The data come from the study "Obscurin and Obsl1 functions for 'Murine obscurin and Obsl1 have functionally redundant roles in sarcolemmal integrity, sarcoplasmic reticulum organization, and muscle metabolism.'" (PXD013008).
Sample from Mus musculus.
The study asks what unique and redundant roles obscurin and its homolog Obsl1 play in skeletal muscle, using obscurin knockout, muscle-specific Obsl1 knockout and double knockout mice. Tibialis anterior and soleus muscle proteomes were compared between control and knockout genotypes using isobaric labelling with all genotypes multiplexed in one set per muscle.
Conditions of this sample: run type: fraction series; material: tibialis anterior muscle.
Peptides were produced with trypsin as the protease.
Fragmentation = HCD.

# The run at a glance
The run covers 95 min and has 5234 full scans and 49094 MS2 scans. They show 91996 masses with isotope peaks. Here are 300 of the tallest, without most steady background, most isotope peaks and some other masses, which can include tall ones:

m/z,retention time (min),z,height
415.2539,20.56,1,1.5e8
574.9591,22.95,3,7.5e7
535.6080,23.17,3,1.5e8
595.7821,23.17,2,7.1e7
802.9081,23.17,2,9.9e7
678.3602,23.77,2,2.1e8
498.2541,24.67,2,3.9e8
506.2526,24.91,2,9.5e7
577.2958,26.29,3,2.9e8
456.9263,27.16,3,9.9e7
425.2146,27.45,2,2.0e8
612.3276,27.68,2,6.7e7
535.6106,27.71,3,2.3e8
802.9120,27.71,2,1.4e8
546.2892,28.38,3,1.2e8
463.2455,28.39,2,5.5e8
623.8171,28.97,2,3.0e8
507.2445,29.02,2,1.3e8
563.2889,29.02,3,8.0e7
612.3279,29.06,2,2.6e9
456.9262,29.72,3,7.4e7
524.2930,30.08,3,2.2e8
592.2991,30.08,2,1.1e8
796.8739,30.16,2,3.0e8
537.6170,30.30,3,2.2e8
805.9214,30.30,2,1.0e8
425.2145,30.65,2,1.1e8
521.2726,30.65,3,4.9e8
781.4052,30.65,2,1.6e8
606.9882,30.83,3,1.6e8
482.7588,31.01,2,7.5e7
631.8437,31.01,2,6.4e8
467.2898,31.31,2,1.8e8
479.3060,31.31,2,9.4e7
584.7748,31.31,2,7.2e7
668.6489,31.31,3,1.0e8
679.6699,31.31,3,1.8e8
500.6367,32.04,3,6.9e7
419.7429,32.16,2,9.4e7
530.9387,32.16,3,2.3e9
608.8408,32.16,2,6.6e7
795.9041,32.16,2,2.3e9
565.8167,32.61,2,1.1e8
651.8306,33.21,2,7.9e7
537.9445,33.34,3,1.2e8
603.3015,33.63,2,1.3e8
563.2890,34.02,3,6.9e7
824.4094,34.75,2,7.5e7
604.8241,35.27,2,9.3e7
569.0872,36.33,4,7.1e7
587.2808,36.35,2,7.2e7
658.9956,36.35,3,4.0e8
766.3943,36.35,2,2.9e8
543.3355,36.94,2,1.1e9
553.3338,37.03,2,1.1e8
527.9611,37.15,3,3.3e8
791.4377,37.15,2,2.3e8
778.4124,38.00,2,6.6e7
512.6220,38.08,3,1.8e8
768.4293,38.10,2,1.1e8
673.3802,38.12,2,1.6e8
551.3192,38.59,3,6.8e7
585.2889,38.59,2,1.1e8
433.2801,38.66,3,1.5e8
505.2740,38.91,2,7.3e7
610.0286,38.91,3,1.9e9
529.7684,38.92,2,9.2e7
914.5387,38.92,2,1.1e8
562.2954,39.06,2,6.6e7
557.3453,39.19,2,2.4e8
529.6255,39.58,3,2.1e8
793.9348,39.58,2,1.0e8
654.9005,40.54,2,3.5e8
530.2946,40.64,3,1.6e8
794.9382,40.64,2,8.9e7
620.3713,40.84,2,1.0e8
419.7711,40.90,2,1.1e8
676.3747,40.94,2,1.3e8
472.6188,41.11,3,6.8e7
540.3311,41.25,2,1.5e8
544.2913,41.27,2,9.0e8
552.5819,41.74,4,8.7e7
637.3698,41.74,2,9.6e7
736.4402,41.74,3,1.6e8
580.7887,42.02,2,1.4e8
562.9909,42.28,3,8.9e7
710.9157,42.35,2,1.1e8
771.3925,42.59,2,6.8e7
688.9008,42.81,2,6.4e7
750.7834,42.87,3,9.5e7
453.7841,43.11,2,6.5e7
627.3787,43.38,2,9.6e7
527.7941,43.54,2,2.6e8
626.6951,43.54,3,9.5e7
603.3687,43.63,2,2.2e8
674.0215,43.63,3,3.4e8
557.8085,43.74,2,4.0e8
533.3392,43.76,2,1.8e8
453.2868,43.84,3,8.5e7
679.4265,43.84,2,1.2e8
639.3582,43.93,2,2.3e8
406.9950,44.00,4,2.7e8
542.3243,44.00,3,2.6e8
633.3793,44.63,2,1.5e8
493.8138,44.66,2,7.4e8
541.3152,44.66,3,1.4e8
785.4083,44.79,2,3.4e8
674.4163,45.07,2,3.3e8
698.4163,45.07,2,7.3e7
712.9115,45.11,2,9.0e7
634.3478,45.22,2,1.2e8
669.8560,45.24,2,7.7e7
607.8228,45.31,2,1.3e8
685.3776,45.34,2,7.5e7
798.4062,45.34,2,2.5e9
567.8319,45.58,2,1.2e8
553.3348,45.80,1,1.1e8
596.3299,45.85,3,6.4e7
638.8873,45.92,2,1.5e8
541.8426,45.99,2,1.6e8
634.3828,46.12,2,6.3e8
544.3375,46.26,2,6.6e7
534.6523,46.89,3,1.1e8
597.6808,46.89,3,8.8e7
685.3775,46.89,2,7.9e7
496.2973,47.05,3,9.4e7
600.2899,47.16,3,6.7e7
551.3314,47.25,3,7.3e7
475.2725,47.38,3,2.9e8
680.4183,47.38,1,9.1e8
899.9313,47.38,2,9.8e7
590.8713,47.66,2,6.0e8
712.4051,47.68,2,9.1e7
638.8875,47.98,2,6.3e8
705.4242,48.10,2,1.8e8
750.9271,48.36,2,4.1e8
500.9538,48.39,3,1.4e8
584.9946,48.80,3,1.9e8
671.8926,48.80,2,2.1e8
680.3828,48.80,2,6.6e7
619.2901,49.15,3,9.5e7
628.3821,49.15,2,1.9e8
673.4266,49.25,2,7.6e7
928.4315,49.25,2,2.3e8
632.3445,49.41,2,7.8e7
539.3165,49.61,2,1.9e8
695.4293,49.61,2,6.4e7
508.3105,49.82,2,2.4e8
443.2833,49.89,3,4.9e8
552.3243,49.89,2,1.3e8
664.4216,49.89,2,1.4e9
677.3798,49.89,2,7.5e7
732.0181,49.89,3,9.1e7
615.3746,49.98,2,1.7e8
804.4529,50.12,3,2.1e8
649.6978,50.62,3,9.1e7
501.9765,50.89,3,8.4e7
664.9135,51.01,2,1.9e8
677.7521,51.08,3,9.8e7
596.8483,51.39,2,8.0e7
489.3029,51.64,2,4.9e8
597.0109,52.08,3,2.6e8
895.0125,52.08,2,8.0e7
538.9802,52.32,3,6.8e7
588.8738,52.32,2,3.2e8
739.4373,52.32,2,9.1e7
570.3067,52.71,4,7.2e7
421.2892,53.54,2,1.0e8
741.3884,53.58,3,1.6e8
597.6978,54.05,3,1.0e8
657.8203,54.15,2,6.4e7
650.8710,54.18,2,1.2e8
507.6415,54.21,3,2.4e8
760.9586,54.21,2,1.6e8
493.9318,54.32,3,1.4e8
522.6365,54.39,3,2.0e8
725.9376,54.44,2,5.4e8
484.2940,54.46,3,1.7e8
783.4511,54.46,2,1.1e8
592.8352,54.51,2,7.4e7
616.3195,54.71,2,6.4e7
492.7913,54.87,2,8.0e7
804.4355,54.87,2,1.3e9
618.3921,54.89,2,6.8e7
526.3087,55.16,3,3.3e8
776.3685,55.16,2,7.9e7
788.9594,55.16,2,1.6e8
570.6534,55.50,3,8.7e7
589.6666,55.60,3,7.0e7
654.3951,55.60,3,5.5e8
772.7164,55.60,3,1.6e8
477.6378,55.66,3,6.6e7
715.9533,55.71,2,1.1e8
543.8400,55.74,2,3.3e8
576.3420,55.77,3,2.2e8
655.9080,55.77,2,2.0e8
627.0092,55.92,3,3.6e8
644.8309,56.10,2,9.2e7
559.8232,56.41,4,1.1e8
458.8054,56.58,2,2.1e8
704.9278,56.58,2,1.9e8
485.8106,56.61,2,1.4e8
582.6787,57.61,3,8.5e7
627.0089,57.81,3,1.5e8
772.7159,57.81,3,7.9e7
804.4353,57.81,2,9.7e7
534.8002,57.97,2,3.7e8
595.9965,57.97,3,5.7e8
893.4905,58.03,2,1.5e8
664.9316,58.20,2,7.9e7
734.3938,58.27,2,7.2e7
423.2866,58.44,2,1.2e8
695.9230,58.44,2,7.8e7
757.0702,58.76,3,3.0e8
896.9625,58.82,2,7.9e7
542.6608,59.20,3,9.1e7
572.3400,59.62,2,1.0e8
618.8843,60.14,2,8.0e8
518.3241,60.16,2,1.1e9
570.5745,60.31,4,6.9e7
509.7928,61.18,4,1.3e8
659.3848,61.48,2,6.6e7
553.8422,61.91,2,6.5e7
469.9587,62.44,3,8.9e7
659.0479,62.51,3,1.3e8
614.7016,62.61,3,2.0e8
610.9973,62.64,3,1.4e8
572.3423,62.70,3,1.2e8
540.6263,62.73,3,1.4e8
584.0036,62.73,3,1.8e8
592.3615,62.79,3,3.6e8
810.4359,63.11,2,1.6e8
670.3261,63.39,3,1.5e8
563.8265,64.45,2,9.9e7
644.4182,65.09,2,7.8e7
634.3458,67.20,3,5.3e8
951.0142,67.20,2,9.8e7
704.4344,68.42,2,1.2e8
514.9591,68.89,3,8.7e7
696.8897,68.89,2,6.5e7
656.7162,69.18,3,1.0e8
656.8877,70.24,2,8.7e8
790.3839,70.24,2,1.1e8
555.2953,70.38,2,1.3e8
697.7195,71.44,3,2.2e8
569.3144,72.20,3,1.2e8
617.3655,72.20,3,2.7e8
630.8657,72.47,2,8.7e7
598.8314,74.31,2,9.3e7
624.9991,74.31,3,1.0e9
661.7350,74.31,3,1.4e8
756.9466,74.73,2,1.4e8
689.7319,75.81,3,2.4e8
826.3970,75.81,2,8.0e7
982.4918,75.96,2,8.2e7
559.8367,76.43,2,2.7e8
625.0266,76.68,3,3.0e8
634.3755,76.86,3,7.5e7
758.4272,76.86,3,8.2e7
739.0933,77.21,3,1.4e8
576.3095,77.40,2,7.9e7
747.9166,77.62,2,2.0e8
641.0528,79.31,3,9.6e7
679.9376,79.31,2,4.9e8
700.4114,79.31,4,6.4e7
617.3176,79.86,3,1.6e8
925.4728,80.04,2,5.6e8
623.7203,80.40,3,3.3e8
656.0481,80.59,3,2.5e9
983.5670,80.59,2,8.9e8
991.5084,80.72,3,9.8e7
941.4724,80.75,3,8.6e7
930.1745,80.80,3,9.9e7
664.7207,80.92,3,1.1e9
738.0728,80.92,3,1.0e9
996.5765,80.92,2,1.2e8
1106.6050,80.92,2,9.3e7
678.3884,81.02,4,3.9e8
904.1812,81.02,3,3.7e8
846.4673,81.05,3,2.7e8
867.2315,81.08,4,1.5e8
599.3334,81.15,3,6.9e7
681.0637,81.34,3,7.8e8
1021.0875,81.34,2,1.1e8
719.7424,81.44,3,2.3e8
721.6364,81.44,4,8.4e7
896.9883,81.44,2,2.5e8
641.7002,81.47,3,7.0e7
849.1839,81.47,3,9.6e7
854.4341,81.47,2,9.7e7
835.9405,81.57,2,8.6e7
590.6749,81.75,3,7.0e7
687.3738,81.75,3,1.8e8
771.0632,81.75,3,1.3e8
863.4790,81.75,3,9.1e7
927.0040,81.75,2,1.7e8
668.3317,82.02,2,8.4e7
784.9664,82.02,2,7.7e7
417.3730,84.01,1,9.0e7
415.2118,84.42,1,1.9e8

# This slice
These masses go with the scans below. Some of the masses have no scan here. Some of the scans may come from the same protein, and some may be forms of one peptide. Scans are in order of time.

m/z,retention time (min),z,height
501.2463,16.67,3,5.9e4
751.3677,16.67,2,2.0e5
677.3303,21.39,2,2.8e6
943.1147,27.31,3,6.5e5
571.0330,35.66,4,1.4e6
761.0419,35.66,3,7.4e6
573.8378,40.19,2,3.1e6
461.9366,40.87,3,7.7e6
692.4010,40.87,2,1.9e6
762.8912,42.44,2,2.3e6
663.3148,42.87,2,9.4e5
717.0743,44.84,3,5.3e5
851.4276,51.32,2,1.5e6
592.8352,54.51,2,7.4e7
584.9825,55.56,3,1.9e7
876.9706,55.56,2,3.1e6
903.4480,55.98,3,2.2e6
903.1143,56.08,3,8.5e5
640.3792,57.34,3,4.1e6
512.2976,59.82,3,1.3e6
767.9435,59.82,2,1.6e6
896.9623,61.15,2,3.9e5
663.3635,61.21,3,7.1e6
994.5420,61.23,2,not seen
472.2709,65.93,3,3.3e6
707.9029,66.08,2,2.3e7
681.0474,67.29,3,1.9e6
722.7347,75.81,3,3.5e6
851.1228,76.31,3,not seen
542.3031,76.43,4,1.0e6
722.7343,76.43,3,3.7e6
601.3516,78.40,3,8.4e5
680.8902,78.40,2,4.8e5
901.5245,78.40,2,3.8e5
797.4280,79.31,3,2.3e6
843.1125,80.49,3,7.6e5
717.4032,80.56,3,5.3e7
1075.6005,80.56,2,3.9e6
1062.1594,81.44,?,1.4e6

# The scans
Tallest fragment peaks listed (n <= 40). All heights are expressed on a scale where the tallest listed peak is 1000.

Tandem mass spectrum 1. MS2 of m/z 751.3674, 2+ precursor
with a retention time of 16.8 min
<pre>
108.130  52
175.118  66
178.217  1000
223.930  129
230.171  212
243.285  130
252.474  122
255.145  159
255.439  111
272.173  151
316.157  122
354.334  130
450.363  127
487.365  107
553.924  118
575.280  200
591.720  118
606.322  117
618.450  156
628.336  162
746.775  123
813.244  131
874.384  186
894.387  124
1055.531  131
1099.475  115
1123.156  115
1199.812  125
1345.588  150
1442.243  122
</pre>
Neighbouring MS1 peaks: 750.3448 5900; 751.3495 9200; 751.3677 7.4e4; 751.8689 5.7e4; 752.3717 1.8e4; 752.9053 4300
Peak annotations: 230.17 = intact tag, 575.28 = b3, 874.38 = b6, 628.34 = y5, 255.15 = y2-NH3, 272.17 = y2, 1055.53 = y9, 1099.48 = b8-NH3, 175.12 = y1
Sequence: [+229.1629]-GC[+57.0215]QPSDIENPR [confident]
Source protein: Integrin beta-1 (Itgb1, P09055)

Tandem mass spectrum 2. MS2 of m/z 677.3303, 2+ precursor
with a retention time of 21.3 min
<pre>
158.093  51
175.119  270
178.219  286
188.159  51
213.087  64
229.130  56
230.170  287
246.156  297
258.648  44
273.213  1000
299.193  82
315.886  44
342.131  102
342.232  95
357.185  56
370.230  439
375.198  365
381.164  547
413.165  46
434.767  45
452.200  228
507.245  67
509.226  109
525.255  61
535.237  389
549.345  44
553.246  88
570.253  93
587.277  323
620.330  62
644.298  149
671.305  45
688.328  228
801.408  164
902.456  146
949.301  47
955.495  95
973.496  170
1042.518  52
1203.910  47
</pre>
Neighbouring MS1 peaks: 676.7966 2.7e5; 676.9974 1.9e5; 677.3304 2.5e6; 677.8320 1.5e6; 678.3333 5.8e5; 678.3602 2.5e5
Peak annotations: 381.16 = b1, 535.24 = b3-H2O, 375.20 = y3, 587.28 = y5, 246.16 = y2, 230.17 = intact tag, 175.12 = y1, 688.33 = y6, 452.20 = b2, 973.50 = y9, 801.41 = y7, 902.46 = y8, 342.13 = int PDE, 570.25 = y5-NH3, 553.25 = b3, 213.09 = int PD, 525.26 = a3, 357.19 = y3-H2O, 229.13 = y2-NH3, 158.09 = y1-NH3, 413.17 = int PDEA, 671.31 = y6-NH3
Sequence: [+229.1629]-C[+47.9847]ATITPDEAR [fairly confident]
Source protein: Isocitrate dehydrogenase [NADP], mitochondrial (Idh2, P54071)

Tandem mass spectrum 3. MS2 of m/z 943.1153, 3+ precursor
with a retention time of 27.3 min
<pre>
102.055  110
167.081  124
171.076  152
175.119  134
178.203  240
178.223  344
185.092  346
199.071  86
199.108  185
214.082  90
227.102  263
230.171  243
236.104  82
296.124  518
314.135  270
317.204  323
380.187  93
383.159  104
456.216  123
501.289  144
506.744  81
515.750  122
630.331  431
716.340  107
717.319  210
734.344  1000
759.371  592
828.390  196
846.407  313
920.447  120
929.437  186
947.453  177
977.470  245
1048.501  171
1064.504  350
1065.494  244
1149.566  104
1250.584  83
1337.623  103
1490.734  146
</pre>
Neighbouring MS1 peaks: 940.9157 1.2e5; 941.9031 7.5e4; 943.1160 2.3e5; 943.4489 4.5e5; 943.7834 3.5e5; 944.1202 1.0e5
Peak annotations: 734.34 = y8, 759.37 = b5, 296.12 = int PSE-H2O, 630.33 = b4, 1064.50 = y12, 185.09 = int PS, 317.20 = b1, 846.41 = b6, 314.14 = int PSE, 227.10 = int PE, 977.47 = y11, 230.17 = intact tag, 717.32 = y8-NH3, 828.39 = b6-H2O, 929.44 = b7-H2O, 199.11 = int PE-CO, 947.45 = b7, 1048.50 = b8, 501.29 = b3, 175.12 = y1, 167.08 = int PS-H2O, 920.45 = y10, 102.06 = Imm-E, 716.34 = y8-H2O, 1149.57 = b9, 1337.62 = b11, 1250.58 = b10
Sequence: [+229.1629]-SPSEESTTTTSPESISGSVPSSGSSGR [confident]
Source protein: UV excision repair protein RAD23 homolog A (Rad23a, P54726)

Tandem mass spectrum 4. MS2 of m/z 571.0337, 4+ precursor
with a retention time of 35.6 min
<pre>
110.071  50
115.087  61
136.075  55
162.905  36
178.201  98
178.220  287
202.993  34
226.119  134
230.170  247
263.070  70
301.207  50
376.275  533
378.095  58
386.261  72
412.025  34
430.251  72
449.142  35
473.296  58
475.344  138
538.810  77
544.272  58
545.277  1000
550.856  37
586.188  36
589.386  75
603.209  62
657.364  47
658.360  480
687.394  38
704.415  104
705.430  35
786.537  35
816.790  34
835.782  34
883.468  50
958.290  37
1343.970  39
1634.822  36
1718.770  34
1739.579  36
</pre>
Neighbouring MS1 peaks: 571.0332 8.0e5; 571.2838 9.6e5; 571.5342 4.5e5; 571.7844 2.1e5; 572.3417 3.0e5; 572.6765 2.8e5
Peak annotations: 545.28 = b3, 376.28 = y1, 658.36 = b4, 230.17 = intact tag, 475.34 = y2, 226.12 = int PQ, 704.42 = y4, 589.39 = y3, 430.25 = b2, 263.07 = int M[+15.9949]D, 603.21 = int PQM[+15.9949]DD, 378.10 = int M[+15.9949]DD, 883.47 = b6, 301.21 = b1, 687.39 = y4-NH3
Sequence: [+229.1629]-AEDLPQM[+15.9949]DDAVM[+15.9949]DNVK[+229.1629] [confident]
Source protein: Dysferlin (Dysf, Q9ESD7)

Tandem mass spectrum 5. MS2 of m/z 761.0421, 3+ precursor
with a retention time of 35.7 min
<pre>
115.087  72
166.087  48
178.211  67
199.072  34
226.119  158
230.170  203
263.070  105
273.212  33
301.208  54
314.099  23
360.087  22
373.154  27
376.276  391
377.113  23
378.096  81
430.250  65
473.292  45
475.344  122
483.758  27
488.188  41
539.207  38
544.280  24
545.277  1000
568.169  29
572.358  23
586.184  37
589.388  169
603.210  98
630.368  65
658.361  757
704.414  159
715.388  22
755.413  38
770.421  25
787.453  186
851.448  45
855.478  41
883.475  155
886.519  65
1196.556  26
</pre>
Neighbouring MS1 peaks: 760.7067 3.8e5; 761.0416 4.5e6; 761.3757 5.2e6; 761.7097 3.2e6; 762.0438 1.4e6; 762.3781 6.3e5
The same neutral mass as scan 4, in a different charge state and at about the same time. The peaks in common include that scan's b2, b3, b4, b6, y1, y2, y3 and y4.
Peak annotations: 545.28 = b3, 658.36 = b4, 376.28 = y1, 230.17 = intact tag, 787.45 = y5-CH4SO, 589.39 = y3, 704.41 = y4, 226.12 = int PQ, 883.48 = b6, 475.34 = y2, 263.07 = int M[+15.9949]D, 603.21 = int PQM[+15.9949]DD, 378.10 = int M[+15.9949]DD, 886.52 = y6-CH4SO, 430.25 = b2, 630.37 = a4, 301.21 = b1, 851.45 = y5, 855.48 = a6, 755.41 = b5, 273.21 = a1, 373.15 = int PQM[+15.9949], 1196.56 = b9-CH4SO, 377.11 = int M[+15.9949]DN, 572.36 = y3-NH3
Sequence: [+229.1629]-AEDLPQM[+15.9949]DDAVM[+15.9949]DNVK[+229.1629] [confident]
Source protein: Dysferlin (Dysf, Q9ESD7)

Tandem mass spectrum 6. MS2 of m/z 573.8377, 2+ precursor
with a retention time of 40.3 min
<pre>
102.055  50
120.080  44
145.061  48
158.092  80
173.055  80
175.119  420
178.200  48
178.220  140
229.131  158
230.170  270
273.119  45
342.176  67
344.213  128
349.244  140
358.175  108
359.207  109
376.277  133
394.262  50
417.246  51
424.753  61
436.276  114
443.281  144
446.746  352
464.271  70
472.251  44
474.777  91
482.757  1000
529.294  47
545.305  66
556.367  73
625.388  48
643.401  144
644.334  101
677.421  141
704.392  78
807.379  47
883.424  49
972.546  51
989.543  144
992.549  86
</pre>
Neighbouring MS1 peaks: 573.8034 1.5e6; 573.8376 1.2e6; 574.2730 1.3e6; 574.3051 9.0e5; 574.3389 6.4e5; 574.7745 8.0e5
Peak annotations: 175.12 = y1, 230.17 = intact tag, 643.40 = b4, 443.28 = b2, 344.21 = b1, 158.09 = y1-NH3, 704.39 = y6, 556.37 = b3, 972.55 = b7, 625.39 = b4-H2O, 273.12 = y2-NH3
Sequence: [+229.1629]-NVLSLTDR [confident]
Source protein: Integrin beta-1 (Itgb1, P09055)

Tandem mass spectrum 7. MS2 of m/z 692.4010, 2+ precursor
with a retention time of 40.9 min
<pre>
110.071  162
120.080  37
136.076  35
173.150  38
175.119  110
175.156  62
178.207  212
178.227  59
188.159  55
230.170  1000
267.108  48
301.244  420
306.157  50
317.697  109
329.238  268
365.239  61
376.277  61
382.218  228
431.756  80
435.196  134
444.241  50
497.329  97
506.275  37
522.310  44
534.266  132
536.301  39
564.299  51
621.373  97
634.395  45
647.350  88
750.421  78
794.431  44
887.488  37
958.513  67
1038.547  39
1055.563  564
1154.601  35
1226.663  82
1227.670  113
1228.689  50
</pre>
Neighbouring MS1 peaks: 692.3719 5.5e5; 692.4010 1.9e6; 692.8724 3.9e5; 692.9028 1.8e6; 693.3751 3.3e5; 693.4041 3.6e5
Peak annotations: 230.17 = intact tag, 1055.56 = y9, 301.24 = a1, 329.24 = b1, 382.22 = b5++, 110.07 = Imm-H, 534.27 = int PAHEV, 175.12 = y1, 497.33 = b3, 621.37 = y5, 647.35 = int PAHEVL, 431.76 = b6++, 750.42 = y6, 958.51 = y8, 444.24 = y7++, 306.16 = int PAH, 267.11 = int HE, 634.40 = b4, 522.31 = y4, 1038.55 = y9-NH3, 120.08 = Imm-F, 887.49 = y7
Sequence: [+229.1629]-VPAHEVLFSR [confident]
Source protein: Dysferlin (Dysf, Q9ESD7)

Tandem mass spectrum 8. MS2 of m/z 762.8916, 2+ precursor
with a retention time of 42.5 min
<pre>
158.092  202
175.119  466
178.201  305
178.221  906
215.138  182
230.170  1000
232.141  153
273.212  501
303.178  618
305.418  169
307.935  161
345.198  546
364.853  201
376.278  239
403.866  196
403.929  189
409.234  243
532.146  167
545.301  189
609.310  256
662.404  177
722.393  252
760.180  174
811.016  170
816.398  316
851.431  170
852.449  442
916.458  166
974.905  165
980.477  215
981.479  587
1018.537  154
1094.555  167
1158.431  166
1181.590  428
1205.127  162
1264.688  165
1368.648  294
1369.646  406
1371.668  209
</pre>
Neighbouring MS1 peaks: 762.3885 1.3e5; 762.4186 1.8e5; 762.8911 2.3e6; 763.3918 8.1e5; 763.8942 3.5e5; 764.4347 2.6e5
Peak annotations: 230.17 = intact tag, 303.18 = y3, 345.20 = b1, 175.12 = y1, 609.31 = b3, 722.39 = b4, 980.48 = b6, 158.09 = y1-NH3, 545.30 = y5, 851.43 = b5, 232.14 = y2
Sequence: [+229.1629]-DYTIEEIEAGR [confident]
Source protein: Dysferlin (Dysf, Q9ESD7)

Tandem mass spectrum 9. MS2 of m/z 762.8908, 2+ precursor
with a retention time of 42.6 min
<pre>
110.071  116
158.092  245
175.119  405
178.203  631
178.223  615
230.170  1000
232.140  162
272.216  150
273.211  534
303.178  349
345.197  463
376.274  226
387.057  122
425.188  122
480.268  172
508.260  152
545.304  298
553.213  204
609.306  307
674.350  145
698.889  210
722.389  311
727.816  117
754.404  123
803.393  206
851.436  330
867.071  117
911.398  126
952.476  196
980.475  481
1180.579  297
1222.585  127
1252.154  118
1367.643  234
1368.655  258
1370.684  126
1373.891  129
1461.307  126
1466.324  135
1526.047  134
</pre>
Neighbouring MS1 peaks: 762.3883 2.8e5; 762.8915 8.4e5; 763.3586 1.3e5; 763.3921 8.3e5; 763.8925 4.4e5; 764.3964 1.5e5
Same precursor as scan 8 and at about the same time. The peaks in common include that scan's b3, b4, b5, b6, y1, y2, y3 and y5.
Peak annotations: 230.17 = intact tag, 980.48 = b6, 345.20 = b1, 175.12 = y1, 303.18 = y3, 851.44 = b5, 722.39 = b4, 609.31 = b3, 545.30 = y5, 1180.58 = y10, 158.09 = y1-NH3, 803.39 = y7, 952.48 = a6, 480.27 = a2, 232.14 = y2, 508.26 = b2, 674.35 = y6, 1222.59 = b8
Sequence: [+229.1629]-DYTIEEIEAGR [confident]
Source protein: Dysferlin (Dysf, Q9ESD7)

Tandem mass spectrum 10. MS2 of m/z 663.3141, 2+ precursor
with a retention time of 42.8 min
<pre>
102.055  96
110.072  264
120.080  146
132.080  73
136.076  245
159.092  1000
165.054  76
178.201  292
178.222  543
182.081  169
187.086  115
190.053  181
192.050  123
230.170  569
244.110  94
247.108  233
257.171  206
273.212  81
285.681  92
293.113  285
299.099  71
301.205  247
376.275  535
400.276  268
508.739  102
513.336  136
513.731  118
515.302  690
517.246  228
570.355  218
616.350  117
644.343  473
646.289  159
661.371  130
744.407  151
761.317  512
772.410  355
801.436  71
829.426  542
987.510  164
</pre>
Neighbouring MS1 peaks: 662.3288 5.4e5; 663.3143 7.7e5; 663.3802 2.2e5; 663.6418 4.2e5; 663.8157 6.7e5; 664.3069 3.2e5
Peak annotations: 159.09 = Imm-W, 515.30 = b3, 230.17 = intact tag, 829.43 = b6, 644.34 = b4, 772.41 = b5, 293.11 = y2-H2O, 400.28 = b2, 301.21 = b1, 136.08 = Imm-Y, 182.08 = y1, 744.41 = a5, 616.35 = a4, 102.06 = Imm-E, 244.11 = int GW, 273.21 = a1
Sequence: [+229.1629]-AVDEQGWEY [confident]
Source protein: Dysferlin (Dysf, Q9ESD7)

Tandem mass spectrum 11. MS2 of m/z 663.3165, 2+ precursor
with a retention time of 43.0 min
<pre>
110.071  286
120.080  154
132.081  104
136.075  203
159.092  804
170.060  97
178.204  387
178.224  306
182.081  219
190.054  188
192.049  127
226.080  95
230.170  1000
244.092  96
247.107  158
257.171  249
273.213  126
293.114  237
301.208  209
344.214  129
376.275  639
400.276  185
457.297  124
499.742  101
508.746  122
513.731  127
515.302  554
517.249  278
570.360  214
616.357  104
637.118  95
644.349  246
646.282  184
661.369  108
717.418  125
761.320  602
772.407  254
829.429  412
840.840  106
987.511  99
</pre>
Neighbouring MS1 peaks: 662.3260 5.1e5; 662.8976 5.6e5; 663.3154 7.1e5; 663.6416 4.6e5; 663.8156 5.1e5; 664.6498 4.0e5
Same precursor as scan 10 and at about the same time. Shared peaks include that scan's b1, b2, b3, b4, b5, b6 and y1.
Peak annotations: 230.17 = intact tag, 159.09 = Imm-W, 515.30 = b3, 829.43 = b6, 772.41 = b5, 644.35 = b4, 293.11 = y2-H2O, 182.08 = y1, 301.21 = b1, 136.08 = Imm-Y, 400.28 = b2, 273.21 = a1, 616.36 = a4
Sequence: [+229.1629]-AVDEQGWEY [confident]
Source protein: Dysferlin (Dysf, Q9ESD7)

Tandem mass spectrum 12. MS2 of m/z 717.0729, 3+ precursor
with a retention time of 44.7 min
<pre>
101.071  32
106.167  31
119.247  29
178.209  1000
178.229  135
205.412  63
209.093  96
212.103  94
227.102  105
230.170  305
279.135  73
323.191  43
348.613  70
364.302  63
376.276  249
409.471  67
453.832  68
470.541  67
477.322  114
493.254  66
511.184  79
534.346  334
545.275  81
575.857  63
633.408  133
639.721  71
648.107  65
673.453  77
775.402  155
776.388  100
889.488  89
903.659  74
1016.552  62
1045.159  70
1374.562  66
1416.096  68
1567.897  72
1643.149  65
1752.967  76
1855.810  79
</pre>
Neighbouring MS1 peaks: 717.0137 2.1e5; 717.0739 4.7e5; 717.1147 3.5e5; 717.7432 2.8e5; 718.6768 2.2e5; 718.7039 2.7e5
Peak annotations: 534.35 = y3, 230.17 = intact tag, 376.28 = y1, 775.40 = b6, 633.41 = y4, 477.32 = y2, 1016.55 = b9, 101.07 = Imm-Q
Sequence: [+229.1629]-GM[+15.9949]VQGGLGATQSALVGTK[+229.1629] [fairly confident]
Source protein: Perilipin-4 (Plin4, O88492)

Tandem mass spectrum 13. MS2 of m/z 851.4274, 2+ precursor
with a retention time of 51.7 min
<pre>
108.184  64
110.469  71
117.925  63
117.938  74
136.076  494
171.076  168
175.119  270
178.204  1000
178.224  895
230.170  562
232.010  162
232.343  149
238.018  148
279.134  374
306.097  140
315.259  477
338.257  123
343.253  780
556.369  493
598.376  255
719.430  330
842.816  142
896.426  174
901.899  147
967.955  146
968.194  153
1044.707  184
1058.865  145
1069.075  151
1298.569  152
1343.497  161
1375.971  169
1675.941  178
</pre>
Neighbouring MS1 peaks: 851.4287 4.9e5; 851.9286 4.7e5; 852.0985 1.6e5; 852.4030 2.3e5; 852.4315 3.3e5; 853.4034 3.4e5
Peak annotations: no assignments
Sequence: no reliable match

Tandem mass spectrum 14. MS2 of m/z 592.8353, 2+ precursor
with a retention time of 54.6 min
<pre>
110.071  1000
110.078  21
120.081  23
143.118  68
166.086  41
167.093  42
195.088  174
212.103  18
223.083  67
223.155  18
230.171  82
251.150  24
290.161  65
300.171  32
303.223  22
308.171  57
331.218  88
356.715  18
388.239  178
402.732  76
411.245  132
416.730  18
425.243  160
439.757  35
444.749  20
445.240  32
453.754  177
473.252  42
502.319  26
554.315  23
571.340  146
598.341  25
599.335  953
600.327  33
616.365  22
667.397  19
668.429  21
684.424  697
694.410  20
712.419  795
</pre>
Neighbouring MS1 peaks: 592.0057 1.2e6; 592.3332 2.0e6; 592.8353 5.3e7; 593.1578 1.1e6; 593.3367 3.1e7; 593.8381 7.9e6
Peak annotations: 110.07 = Imm-H, 599.34 = b4, 712.42 = b5, 684.42 = a5, 388.24 = b2, 453.75 = b7++, 195.09 = int HG, 425.24 = b6++, 571.34 = a4, 331.22 = b1, 230.17 = intact tag, 308.17 = int LHG, 167.09 = int HG-CO, 473.25 = y4, 166.09 = y1, 445.24 = b7-NH3++, 251.15 = int LH, 120.08 = Imm-F, 303.22 = a1, 694.41 = b5-H2O, 444.75 = b7-H2O++, 416.73 = b6-NH3++, 212.10 = int PN, 223.16 = int LH-CO
Sequence: [+229.1629]-TGPNLHGLF [confident]
Source protein: Cytochrome c, somatic (Cycs, P62897)

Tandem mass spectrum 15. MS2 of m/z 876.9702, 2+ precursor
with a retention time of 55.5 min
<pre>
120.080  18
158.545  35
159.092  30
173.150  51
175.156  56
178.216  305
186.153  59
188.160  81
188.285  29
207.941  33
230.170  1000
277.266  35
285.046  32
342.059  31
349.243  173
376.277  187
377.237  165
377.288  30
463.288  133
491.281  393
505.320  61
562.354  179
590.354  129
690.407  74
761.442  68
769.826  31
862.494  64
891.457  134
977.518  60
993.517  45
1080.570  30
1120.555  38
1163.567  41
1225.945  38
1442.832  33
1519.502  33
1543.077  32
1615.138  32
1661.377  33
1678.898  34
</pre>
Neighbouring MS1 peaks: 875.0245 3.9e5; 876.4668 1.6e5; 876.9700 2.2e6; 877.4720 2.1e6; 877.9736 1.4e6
Peak annotations: 230.17 = intact tag, 491.28 = b2, 376.28 = y1, 562.35 = a3, 349.24 = a1, 377.24 = b1, 891.46 = b5, 463.29 = a2, 590.35 = b3, 690.41 = y4, 761.44 = y5, 862.49 = y6, 505.32 = y2, 977.52 = y7, 1163.57 = y8, 1120.56 = b8, 159.09 = Imm-W, 120.08 = Imm-F
Sequence: [+229.1629]-FNVWDTAGQEK[+229.1629] [confident]
Source protein: GTP-binding nuclear protein Ran (Ran, P62827) (or a close relative)

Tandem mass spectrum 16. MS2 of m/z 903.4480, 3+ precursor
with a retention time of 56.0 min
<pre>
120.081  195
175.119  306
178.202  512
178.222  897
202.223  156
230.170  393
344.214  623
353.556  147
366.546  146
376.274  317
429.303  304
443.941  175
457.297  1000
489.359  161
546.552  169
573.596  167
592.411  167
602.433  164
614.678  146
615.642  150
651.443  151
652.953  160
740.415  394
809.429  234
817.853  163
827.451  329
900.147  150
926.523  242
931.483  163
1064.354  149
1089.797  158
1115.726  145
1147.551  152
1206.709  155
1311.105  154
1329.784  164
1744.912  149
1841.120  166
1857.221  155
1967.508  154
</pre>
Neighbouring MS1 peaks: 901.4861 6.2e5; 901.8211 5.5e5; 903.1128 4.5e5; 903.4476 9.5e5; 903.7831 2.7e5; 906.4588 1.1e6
Peak annotations: 457.30 = b2, 344.21 = b1, 740.42 = b5, 230.17 = intact tag, 827.45 = b6, 175.12 = y1, 429.30 = a2, 926.52 = b7, 809.43 = b6-H2O, 120.08 = Imm-F, 931.48 = y8, 1147.55 = y10
Sequence: [+229.1629]-NIPGESVTEEQFTDEEGNLITR at M+1 [fairly confident]
Source protein: Ankyrin 3, epithelial (Ank3, S4R2S8)

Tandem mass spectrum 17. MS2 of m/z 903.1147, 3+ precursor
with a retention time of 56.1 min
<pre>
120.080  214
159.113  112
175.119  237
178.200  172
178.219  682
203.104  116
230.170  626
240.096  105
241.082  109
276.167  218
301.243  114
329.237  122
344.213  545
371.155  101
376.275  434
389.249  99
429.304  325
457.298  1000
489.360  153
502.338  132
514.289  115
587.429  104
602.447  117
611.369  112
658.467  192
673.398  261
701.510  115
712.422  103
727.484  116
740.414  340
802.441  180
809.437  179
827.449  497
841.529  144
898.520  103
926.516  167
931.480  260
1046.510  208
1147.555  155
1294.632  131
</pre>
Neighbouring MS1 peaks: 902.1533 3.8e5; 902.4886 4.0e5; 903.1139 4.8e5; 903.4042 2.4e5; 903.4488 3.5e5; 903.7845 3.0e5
Peak annotations: 457.30 = b2, 230.17 = intact tag, 344.21 = b1, 827.45 = b6, 740.41 = b5, 429.30 = a2, 673.40 = y6, 931.48 = y8, 175.12 = y1, 276.17 = y2, 120.08 = Imm-F, 1046.51 = y9, 802.44 = y7, 809.44 = b6-H2O, 926.52 = b7, 1147.56 = y10, 502.34 = y4, 1294.63 = y11, 611.37 = b4, 898.52 = a7, 712.42 = a5, 371.16 = int PGES, 389.25 = y3
Sequence: [+229.1629]-NIPGESVTEEQFTDEEGNLITR [confident]
Source protein: Ankyrin 3, epithelial (Ank3, S4R2S8)

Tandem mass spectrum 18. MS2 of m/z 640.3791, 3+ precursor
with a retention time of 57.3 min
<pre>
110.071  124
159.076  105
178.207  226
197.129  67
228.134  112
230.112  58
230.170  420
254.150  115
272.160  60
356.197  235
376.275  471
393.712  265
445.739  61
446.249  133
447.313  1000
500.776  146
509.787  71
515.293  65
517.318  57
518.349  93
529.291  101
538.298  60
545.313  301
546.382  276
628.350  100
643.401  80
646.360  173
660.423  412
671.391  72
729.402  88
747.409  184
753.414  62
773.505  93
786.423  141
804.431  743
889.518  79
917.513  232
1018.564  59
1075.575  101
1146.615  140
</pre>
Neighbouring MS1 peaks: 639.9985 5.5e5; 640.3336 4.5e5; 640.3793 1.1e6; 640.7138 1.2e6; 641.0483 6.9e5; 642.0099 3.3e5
Peak annotations: 447.31 = y2, 804.43 = b6, 376.28 = y1, 230.17 = intact tag, 660.42 = y4, 545.31 = b3, 546.38 = y3, 917.51 = b7, 747.41 = b5, 646.36 = b4, 786.42 = b6-H2O, 1146.62 = b10, 446.25 = b2, 254.15 = int TGL-H2O, 228.13 = int LN, 159.08 = int TG, 1075.58 = b9, 628.35 = b4-H2O, 773.51 = y5, 729.40 = b5-H2O, 643.40 = y4-NH3, 889.52 = a7, 272.16 = int TGL, 1018.56 = b8, 230.11 = int TGA, 517.32 = a3
Sequence: [+229.1629]-DTVTTGLTGALNVAK[+229.1629] [tentative]; [+229.1629]-DTVTTGLTGAINVAK[+229.1629] [tentative]
Source protein: Perilipin-4 (Plin4, O88492)

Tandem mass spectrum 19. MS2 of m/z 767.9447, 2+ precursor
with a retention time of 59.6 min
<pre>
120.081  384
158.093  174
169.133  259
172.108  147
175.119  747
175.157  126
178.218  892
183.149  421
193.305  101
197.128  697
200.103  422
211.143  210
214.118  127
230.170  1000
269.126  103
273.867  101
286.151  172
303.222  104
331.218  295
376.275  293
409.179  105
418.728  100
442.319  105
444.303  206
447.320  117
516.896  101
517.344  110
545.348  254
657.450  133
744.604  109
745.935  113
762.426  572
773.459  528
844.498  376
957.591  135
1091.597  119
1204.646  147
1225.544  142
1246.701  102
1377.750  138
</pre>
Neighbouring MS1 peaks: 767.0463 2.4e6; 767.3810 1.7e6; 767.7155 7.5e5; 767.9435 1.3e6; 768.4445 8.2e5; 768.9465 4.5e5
Peak annotations: 230.17 = intact tag, 175.12 = y1, 762.43 = y6, 773.46 = b5, 120.08 = Imm-F, 844.50 = b6, 331.22 = b1, 545.35 = b3, 444.30 = b2, 158.09 = y1-NH3, 286.15 = y2-NH3, 957.59 = b7, 1091.60 = y9, 303.22 = a1
Sequence: [+229.1629]-TLTIDAIQFQR [confident]
Source protein: Carnitine O-palmitoyltransferase 2, mitochondrial (Cpt2, P52825)

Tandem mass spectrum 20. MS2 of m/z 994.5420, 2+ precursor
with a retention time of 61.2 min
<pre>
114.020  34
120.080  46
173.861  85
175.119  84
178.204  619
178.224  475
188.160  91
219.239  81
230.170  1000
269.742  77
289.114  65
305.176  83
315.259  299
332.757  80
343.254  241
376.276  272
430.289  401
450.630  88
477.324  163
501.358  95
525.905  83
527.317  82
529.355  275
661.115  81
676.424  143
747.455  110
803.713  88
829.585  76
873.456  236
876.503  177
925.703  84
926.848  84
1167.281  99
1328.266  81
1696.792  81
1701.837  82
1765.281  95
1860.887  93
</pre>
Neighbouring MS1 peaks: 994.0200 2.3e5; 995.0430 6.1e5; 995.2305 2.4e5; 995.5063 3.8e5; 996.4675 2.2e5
Peak annotations: 230.17 = intact tag, 430.29 = b2, 315.26 = a1, 529.36 = b3, 376.28 = y1, 343.25 = b1, 876.50 = b6, 477.32 = y2, 676.42 = b4, 747.46 = b5, 501.36 = a3, 120.08 = Imm-F
Sequence: [+229.1629]-LSVFAETYENQTK[+229.1629] [confident]
Source protein: Dysferlin (Dysf, Q9ESD7)

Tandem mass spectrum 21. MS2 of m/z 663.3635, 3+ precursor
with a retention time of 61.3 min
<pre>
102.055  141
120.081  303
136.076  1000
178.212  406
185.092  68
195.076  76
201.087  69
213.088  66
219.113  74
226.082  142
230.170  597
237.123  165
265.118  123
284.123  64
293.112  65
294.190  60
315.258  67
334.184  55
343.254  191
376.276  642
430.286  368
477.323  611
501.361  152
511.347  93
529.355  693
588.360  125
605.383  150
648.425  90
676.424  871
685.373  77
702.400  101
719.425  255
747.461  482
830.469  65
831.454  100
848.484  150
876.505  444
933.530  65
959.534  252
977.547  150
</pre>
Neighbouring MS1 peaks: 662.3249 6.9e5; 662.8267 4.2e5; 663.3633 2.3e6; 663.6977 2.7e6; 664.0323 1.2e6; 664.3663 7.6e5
Same neutral mass as scan 20, in a different charge state and at about the same time. The peaks in common include that scan's b1, b2, b3, b4, b5, b6, y1 and y2.
Peak annotations: 136.08 = Imm-Y, 676.42 = b4, 529.36 = b3, 376.28 = y1, 477.32 = y2, 230.17 = intact tag, 747.46 = b5, 876.51 = b6, 430.29 = b2, 120.08 = Imm-F, 719.43 = y4, 959.53 = b7-H2O, 343.25 = b1, 237.12 = int TY-CO, 501.36 = a3, 605.38 = y3, 977.55 = b7, 102.06 = Imm-E, 588.36 = y3-NH3, 265.12 = int TY, 702.40 = y4-NH3, 511.35 = b3-H2O, 648.43 = a4, 219.11 = int FA, 201.09 = int AE, 315.26 = a1, 293.11 = int YE, 294.19 = y3-H2O++
Sequence: [+229.1629]-LSVFAETYENQTK[+229.1629] [confident]
Source protein: Dysferlin (Dysf, Q9ESD7)

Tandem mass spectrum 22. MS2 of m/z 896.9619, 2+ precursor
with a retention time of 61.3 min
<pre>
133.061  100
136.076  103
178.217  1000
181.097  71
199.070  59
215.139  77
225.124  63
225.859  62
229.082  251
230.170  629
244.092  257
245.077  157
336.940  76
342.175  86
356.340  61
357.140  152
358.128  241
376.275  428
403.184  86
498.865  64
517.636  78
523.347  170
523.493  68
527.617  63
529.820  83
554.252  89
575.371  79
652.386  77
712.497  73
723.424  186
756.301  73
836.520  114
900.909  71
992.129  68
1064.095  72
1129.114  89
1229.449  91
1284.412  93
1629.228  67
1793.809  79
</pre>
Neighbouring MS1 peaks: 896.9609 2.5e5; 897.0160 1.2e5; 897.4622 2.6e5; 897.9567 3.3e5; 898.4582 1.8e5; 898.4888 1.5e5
Peak annotations: 230.17 = intact tag, 376.28 = y1, 229.08 = b2, 723.42 = y4, 523.35 = y2, 357.14 = b3, 652.39 = y3
Sequence: [+42.0106]-ADQLTEEQIAEFK[+229.1629] [confident]
Source protein: Calmodulin-1 (Calm1, P0DP26) (or a close relative)

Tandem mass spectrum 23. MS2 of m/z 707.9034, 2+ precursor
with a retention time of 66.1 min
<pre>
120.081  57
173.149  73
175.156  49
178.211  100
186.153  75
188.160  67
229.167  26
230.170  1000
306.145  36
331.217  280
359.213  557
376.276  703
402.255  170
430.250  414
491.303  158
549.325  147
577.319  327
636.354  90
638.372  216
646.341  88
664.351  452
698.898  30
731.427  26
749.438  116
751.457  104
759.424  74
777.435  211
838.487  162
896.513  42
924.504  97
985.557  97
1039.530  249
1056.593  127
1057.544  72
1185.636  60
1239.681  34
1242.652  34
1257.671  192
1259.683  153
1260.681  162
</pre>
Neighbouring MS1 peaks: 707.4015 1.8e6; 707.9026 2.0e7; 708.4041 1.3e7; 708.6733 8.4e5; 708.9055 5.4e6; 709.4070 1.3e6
Peak annotations: 230.17 = intact tag, 376.28 = y1, 359.21 = b1, 664.35 = b4, 430.25 = b2, 577.32 = b3, 331.22 = a1, 1039.53 = b7, 638.37 = y3, 777.44 = b5, 402.26 = a2, 838.49 = y5, 491.30 = y2, 549.33 = a3, 1056.59 = y7, 749.44 = a5, 751.46 = y4, 985.56 = y6, 924.50 = b6, 636.35 = a4, 646.34 = b4-H2O, 759.42 = b5-H2O, 120.08 = Imm-F, 896.51 = a6, 306.15 = int AFS, 698.90 = precursor-H2O++
Sequence: [+229.1629]-EAFSLFDK[+229.1629] [confident]
Source protein: Calmodulin-1 (Calm1, P0DP26) (or a close relative)

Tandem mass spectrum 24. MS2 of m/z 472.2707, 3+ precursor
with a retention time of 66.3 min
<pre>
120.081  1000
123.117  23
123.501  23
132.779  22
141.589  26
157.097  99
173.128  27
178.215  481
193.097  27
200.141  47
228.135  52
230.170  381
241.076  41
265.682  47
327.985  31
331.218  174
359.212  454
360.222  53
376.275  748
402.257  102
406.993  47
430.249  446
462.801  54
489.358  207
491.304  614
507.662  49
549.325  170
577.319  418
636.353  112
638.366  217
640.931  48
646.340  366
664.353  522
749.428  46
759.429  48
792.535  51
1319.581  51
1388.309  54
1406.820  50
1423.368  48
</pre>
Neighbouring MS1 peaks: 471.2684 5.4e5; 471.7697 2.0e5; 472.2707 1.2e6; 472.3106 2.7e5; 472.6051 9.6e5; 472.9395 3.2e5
The same neutral mass as scan 23, at another charge and at about the same time. Shared peaks include that scan's b1, b2, b3, b4, y1, y2 and y3.
Peak annotations: 120.08 = Imm-F, 376.28 = y1, 491.30 = y2, 664.35 = b4, 359.21 = b1, 430.25 = b2, 577.32 = b3, 230.17 = intact tag, 646.34 = b4-H2O, 638.37 = y3, 331.22 = a1, 549.33 = a3, 636.35 = a4, 402.26 = a2, 759.43 = b5-H2O
Sequence: [+229.1629]-EAFSLFDK[+229.1629] [confident]
Source protein: Calmodulin-1 (Calm1, P0DP26) (or a close relative)

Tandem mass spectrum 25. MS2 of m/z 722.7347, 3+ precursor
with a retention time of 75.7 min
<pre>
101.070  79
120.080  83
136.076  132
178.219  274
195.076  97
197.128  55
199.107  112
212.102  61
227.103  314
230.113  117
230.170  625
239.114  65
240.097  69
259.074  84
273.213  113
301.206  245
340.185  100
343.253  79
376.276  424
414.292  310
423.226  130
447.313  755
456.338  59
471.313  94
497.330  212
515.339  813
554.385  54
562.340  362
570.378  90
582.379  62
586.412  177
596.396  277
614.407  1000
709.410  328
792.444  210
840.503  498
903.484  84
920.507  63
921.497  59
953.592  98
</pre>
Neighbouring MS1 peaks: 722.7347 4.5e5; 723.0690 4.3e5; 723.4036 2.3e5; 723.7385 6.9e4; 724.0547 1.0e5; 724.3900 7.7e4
Peak annotations: 614.41 = b4, 515.34 = b3, 447.31 = y2, 230.17 = intact tag, 840.50 = b6, 376.28 = y1, 562.34 = y3, 709.41 = y4, 227.10 = int PE, 414.29 = b2, 596.40 = b4-H2O, 301.21 = b1, 497.33 = b3-H2O, 792.44 = y5-CH4SO, 586.41 = a4, 230.11 = int TQ, 273.21 = a1, 199.11 = int PE-CO, 340.19 = int PEL, 953.59 = b7, 120.08 = Imm-F, 101.07 = Imm-Q, 920.51 = y6-CH4SO, 212.10 = int TQ-H2O, 197.13 = int VP
Sequence: [+229.1629]-ALTVPELTQQM[+15.9949]FDAK[+229.1629] [confident]
Source protein: Tubulin beta-4B chain (Tubb4b, P68372) (or a close relative)

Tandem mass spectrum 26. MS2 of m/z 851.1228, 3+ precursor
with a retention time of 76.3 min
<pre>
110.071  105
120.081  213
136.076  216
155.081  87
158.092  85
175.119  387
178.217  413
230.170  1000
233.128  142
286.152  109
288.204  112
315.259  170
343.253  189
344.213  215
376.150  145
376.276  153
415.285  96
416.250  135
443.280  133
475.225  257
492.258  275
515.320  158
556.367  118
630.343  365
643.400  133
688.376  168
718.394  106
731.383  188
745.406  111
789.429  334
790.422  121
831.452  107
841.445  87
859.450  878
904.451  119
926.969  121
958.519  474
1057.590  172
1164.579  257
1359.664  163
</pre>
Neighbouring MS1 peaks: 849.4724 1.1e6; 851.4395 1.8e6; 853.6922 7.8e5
Against scan 6, the neutral mass is about 1404.69 Da heavier. Shared peaks include that scan's b1, b2, b3, b4 and y1.
Peak annotations: 230.17 = intact tag, 175.12 = y1, 344.21 = b1, 120.08 = Imm-F, 643.40 = b4, 443.28 = b2, 556.37 = b3, 286.15 = y2-NH3, 415.29 = a2, 158.09 = y1-NH3
Sequence: [+229.1629]-NVLSLTDRGEFFNELVGQQR [fairly confident]
Source protein: Integrin beta-1 (Itgb1, P09055)
Further peaks fit a co-eluting peptide: [+229.1629]-WVDTQVVLAM[+15.9949]PYDTPVPGYR, charge 3, m/z 851.44; its peaks: 492.26 = y4, 515.32 = b2, 630.34 = b3, 688.38 = y6, 789.43 = y7, 859.45 = b5, 904.45 = y8, 958.52 = b6, 1057.59 = b7

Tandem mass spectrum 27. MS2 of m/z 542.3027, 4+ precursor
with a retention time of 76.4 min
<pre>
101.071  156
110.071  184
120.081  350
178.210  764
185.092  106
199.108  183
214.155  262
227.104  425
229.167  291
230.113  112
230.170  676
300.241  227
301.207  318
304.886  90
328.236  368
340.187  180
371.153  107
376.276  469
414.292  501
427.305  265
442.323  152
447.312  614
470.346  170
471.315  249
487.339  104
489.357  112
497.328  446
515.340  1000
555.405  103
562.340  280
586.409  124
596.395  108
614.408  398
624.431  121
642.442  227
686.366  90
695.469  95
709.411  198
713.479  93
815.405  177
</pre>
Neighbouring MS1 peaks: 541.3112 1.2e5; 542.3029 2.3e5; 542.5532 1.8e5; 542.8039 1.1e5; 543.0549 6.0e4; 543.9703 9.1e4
Same neutral mass as scan 25, in a different charge state. Recurring here: scan 25's b1, b2, b3, b4, y1, y2, y3 and y4.
Peak annotations: 515.34 = b3, 230.17 = intact tag, 447.31 = y2, 414.29 = b2, 376.28 = y1, 497.33 = b3-H2O, 227.10 = int PE, 614.41 = b4, 120.08 = Imm-F, 301.21 = b1, 562.34 = y3, 709.41 = y4, 199.11 = int PE-CO, 340.19 = int PEL, 101.07 = Imm-Q, 586.41 = a4, 230.11 = int TQ, 596.40 = b4-H2O, 487.34 = a3
Sequence: [+229.1629]-ALTVPELTQQM[+15.9949]FDAK[+229.1629] [confident]
Source protein: Tubulin beta-4B chain (Tubb4b, P68372) (or a close relative)

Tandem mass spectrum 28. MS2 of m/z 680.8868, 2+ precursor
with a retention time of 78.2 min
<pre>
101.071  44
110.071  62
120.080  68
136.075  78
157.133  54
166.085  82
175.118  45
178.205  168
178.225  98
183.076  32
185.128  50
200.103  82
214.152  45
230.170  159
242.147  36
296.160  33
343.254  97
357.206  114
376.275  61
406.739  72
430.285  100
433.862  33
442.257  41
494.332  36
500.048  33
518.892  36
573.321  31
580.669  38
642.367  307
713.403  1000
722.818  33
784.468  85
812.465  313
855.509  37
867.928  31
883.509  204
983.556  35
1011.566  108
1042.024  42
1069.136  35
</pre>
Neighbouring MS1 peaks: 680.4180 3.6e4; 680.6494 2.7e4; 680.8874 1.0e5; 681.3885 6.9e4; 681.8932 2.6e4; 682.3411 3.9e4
Peak annotations: 713.40 = b5, 812.47 = b6, 642.37 = b4, 883.51 = b7, 230.17 = intact tag, 1011.57 = b8, 430.29 = b2, 343.25 = b1, 200.10 = int AQ, 166.09 = y1, 120.08 = Imm-F, 157.13 = int LA-CO, 185.13 = int LA, 101.07 = Imm-Q, 855.51 = a7
Sequence: [+229.1629]-LSPDAVAQLAF [confident]
Source protein: Carnitine O-palmitoyltransferase 2, mitochondrial (Cpt2, P52825)

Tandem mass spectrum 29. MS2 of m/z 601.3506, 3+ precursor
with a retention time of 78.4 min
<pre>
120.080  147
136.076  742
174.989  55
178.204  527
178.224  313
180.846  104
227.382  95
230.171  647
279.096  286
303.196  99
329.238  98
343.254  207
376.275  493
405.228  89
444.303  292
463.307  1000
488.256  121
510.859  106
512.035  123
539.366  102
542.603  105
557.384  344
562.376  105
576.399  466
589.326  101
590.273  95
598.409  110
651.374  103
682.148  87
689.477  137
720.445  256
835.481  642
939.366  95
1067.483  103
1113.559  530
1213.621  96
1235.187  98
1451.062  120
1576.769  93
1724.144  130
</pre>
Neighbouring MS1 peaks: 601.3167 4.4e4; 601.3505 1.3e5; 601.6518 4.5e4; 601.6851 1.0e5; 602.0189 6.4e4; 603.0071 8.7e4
Peak annotations: 463.31 = y2, 136.08 = Imm-Y, 230.17 = intact tag, 835.48 = b5, 1113.56 = b7, 376.28 = y1, 576.40 = y3, 557.38 = b3, 444.30 = b2, 279.10 = int YD, 720.45 = b4, 343.25 = b1, 689.48 = y4, 539.37 = b3-H2O
Sequence: [+229.1629]-ITLYDYDLLSK[+229.1629] [confident]
Source protein: Dysferlin (Dysf, Q9ESD7)

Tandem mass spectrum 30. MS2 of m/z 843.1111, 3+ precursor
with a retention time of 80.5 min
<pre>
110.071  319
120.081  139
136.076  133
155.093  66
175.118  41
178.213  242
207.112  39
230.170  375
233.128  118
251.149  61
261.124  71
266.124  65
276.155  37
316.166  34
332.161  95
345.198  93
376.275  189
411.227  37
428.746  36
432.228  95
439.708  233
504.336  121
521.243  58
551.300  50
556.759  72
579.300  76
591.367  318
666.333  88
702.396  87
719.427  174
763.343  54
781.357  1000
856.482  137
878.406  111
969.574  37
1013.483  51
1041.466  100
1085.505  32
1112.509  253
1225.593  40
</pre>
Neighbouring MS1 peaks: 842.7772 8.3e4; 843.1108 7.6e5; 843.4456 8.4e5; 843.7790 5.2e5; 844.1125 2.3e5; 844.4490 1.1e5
Peak annotations: 781.36 = b5, 230.17 = intact tag, 110.07 = Imm-H, 591.37 = y3, 1112.51 = b8, 376.28 = y1, 719.43 = y4, 120.08 = Imm-F, 856.48 = y5, 136.08 = Imm-Y, 504.34 = y2, 233.13 = int PY-CO, 878.41 = b6, 1041.47 = b7, 332.16 = int PYA, 432.23 = b2, 345.20 = b1, 666.33 = b4, 702.40 = y4-NH3, 579.30 = b3, 261.12 = int PY, 266.12 = int HQ, 251.15 = int LH, 763.34 = b5-H2O, 1013.48 = a7, 551.30 = a3, 1225.59 = b9, 969.57 = y6, 428.75 = y5++
Sequence: [+229.1629]-DSFSDPYAIVSFLHQSQK[+229.1629] [confident]
Source protein: Dysferlin (Dysf, Q9ESD7)

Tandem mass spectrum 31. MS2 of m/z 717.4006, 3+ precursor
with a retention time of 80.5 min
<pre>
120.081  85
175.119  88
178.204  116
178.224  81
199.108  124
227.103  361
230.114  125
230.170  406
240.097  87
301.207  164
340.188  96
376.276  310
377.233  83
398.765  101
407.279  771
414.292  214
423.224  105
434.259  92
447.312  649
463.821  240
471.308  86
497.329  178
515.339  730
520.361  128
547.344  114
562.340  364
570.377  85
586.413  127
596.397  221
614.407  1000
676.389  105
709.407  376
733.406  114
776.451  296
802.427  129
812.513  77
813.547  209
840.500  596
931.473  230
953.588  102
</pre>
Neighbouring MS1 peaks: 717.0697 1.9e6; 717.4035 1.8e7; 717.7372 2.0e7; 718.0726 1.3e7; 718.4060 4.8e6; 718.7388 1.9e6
Relative to scan 27, the neutral mass is about 16.00 Da lighter. The peaks in common include that scan's b1, b2, b3, b4, y1, y2, y3 and y4.
Peak annotations: 614.41 = b4, 515.34 = b3, 447.31 = y2, 840.50 = b6, 230.17 = intact tag, 709.41 = y4, 562.34 = y3, 227.10 = int PE, 376.28 = y1, 596.40 = b4-H2O, 414.29 = b2, 497.33 = b3-H2O, 301.21 = b1, 586.41 = a4, 230.11 = int TQ, 199.11 = int PE-CO, 953.59 = b7, 340.19 = int PEL, 120.08 = Imm-F, 812.51 = a6
Sequence: [+229.1629]-ALTVPELTQQMFDAK[+229.1629] [confident]
Source protein: Tubulin beta-4B chain (Tubb4b, P68372) (or a close relative)

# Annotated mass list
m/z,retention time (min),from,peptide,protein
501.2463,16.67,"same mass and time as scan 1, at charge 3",[+229.1629]-GC[+57.0215]QPSDIENPR,Itgb1
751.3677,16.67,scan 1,[+229.1629]-GC[+57.0215]QPSDIENPR,Itgb1
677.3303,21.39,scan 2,[+229.1629]-C[+47.9847]ATITPDEAR,Idh2
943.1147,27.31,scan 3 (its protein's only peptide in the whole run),[+229.1629]-SPSEESTTTTSPESISGSVPSSGSSGR,Rad23a (rests on one peptide)
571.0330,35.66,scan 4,[+229.1629]-AEDLPQM[+15.9949]DDAVM[+15.9949]DNVK[+229.1629],Dysf
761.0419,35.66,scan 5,[+229.1629]-AEDLPQM[+15.9949]DDAVM[+15.9949]DNVK[+229.1629],Dysf
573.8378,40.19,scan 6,[+229.1629]-NVLSLTDR,Itgb1
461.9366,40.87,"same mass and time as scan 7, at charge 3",[+229.1629]-VPAHEVLFSR,Dysf
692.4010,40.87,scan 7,[+229.1629]-VPAHEVLFSR,Dysf
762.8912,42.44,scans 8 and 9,[+229.1629]-DYTIEEIEAGR,Dysf
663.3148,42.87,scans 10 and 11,[+229.1629]-AVDEQGWEY,Dysf
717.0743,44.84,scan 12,[+229.1629]-GM[+15.9949]VQGGLGATQSALVGTK[+229.1629],Plin4
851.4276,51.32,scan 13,unknown,-
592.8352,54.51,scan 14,[+229.1629]-TGPNLHGLF,Cycs
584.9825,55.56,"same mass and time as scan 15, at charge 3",[+229.1629]-FNVWDTAGQEK[+229.1629],Ran (or a close relative)
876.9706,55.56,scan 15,[+229.1629]-FNVWDTAGQEK[+229.1629],Ran (or a close relative)
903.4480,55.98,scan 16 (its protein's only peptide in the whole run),[+229.1629]-NIPGESVTEEQFTDEEGNLITR at M+1,Ank3 (rests on one peptide)
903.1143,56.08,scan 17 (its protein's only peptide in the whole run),[+229.1629]-NIPGESVTEEQFTDEEGNLITR,Ank3 (rests on one peptide)
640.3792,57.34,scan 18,[+229.1629]-DTVTTGLTGALNVAK[+229.1629] (I or L uncertain),Plin4
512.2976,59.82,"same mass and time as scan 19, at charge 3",[+229.1629]-TLTIDAIQFQR,Cpt2
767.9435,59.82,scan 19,[+229.1629]-TLTIDAIQFQR,Cpt2
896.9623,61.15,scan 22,[+42.0106]-ADQLTEEQIAEFK[+229.1629],Calm1 (or a close relative)
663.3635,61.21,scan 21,[+229.1629]-LSVFAETYENQTK[+229.1629],Dysf
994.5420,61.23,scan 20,[+229.1629]-LSVFAETYENQTK[+229.1629],Dysf
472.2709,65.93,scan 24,[+229.1629]-EAFSLFDK[+229.1629],Calm1 (or a close relative)
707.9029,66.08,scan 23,[+229.1629]-EAFSLFDK[+229.1629],Calm1 (or a close relative)
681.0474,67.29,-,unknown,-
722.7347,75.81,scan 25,[+229.1629]-ALTVPELTQQM[+15.9949]FDAK[+229.1629],Tubb4b (or a close relative)
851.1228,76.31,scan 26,[+229.1629]-NVLSLTDRGEFFNELVGQQR,Itgb1
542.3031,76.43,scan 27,[+229.1629]-ALTVPELTQQM[+15.9949]FDAK[+229.1629],Tubb4b (or a close relative)
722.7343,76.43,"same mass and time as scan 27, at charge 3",[+229.1629]-ALTVPELTQQM[+15.9949]FDAK[+229.1629],Tubb4b (or a close relative)
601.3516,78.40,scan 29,[+229.1629]-ITLYDYDLLSK[+229.1629],Dysf
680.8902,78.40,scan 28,[+229.1629]-LSPDAVAQLAF,Cpt2
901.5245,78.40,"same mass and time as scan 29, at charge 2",[+229.1629]-ITLYDYDLLSK[+229.1629],Dysf
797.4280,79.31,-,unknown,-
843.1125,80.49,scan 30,[+229.1629]-DSFSDPYAIVSFLHQSQK[+229.1629],Dysf
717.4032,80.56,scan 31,[+229.1629]-ALTVPELTQQMFDAK[+229.1629],Tubb4b (or a close relative)
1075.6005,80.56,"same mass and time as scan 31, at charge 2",[+229.1629]-ALTVPELTQQMFDAK[+229.1629],Tubb4b (or a close relative)
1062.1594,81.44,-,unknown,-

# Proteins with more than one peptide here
- Scans 1, 6 and 26: 3 peptides of Integrin beta-1 (Itgb1, P09055). These scans cover residues 74-84 and 221-240 of its 798 residues.
- Scans 4, 5, 7, 8, 9, 10, 11, 20, 21, 29 and 30: 7 peptides of Dysferlin (Dysf, Q9ESD7). These scans cover residues 390-405, 819-828, 885-897, 1016-1024, 1180-1197, 1655-1665 and 1737-1747 of its 2090 residues.
- Scans 12 and 18: 2 peptides of Perilipin-4 (Plin4, O88492). These scans cover residues 114-131 and 660-674 of its 1403 residues.
- Scans 19 and 28: 2 peptides of Carnitine O-palmitoyltransferase 2, mitochondrial (Cpt2, P52825). These scans cover residues 440-450 and 461-471 of its 658 residues.
- Scans 22, 23 and 24: 2 peptides of Calmodulin-1 (Calm1, P0DP26). These scans cover residues 2-22 of its 149 residues. Each could also come from a close relative.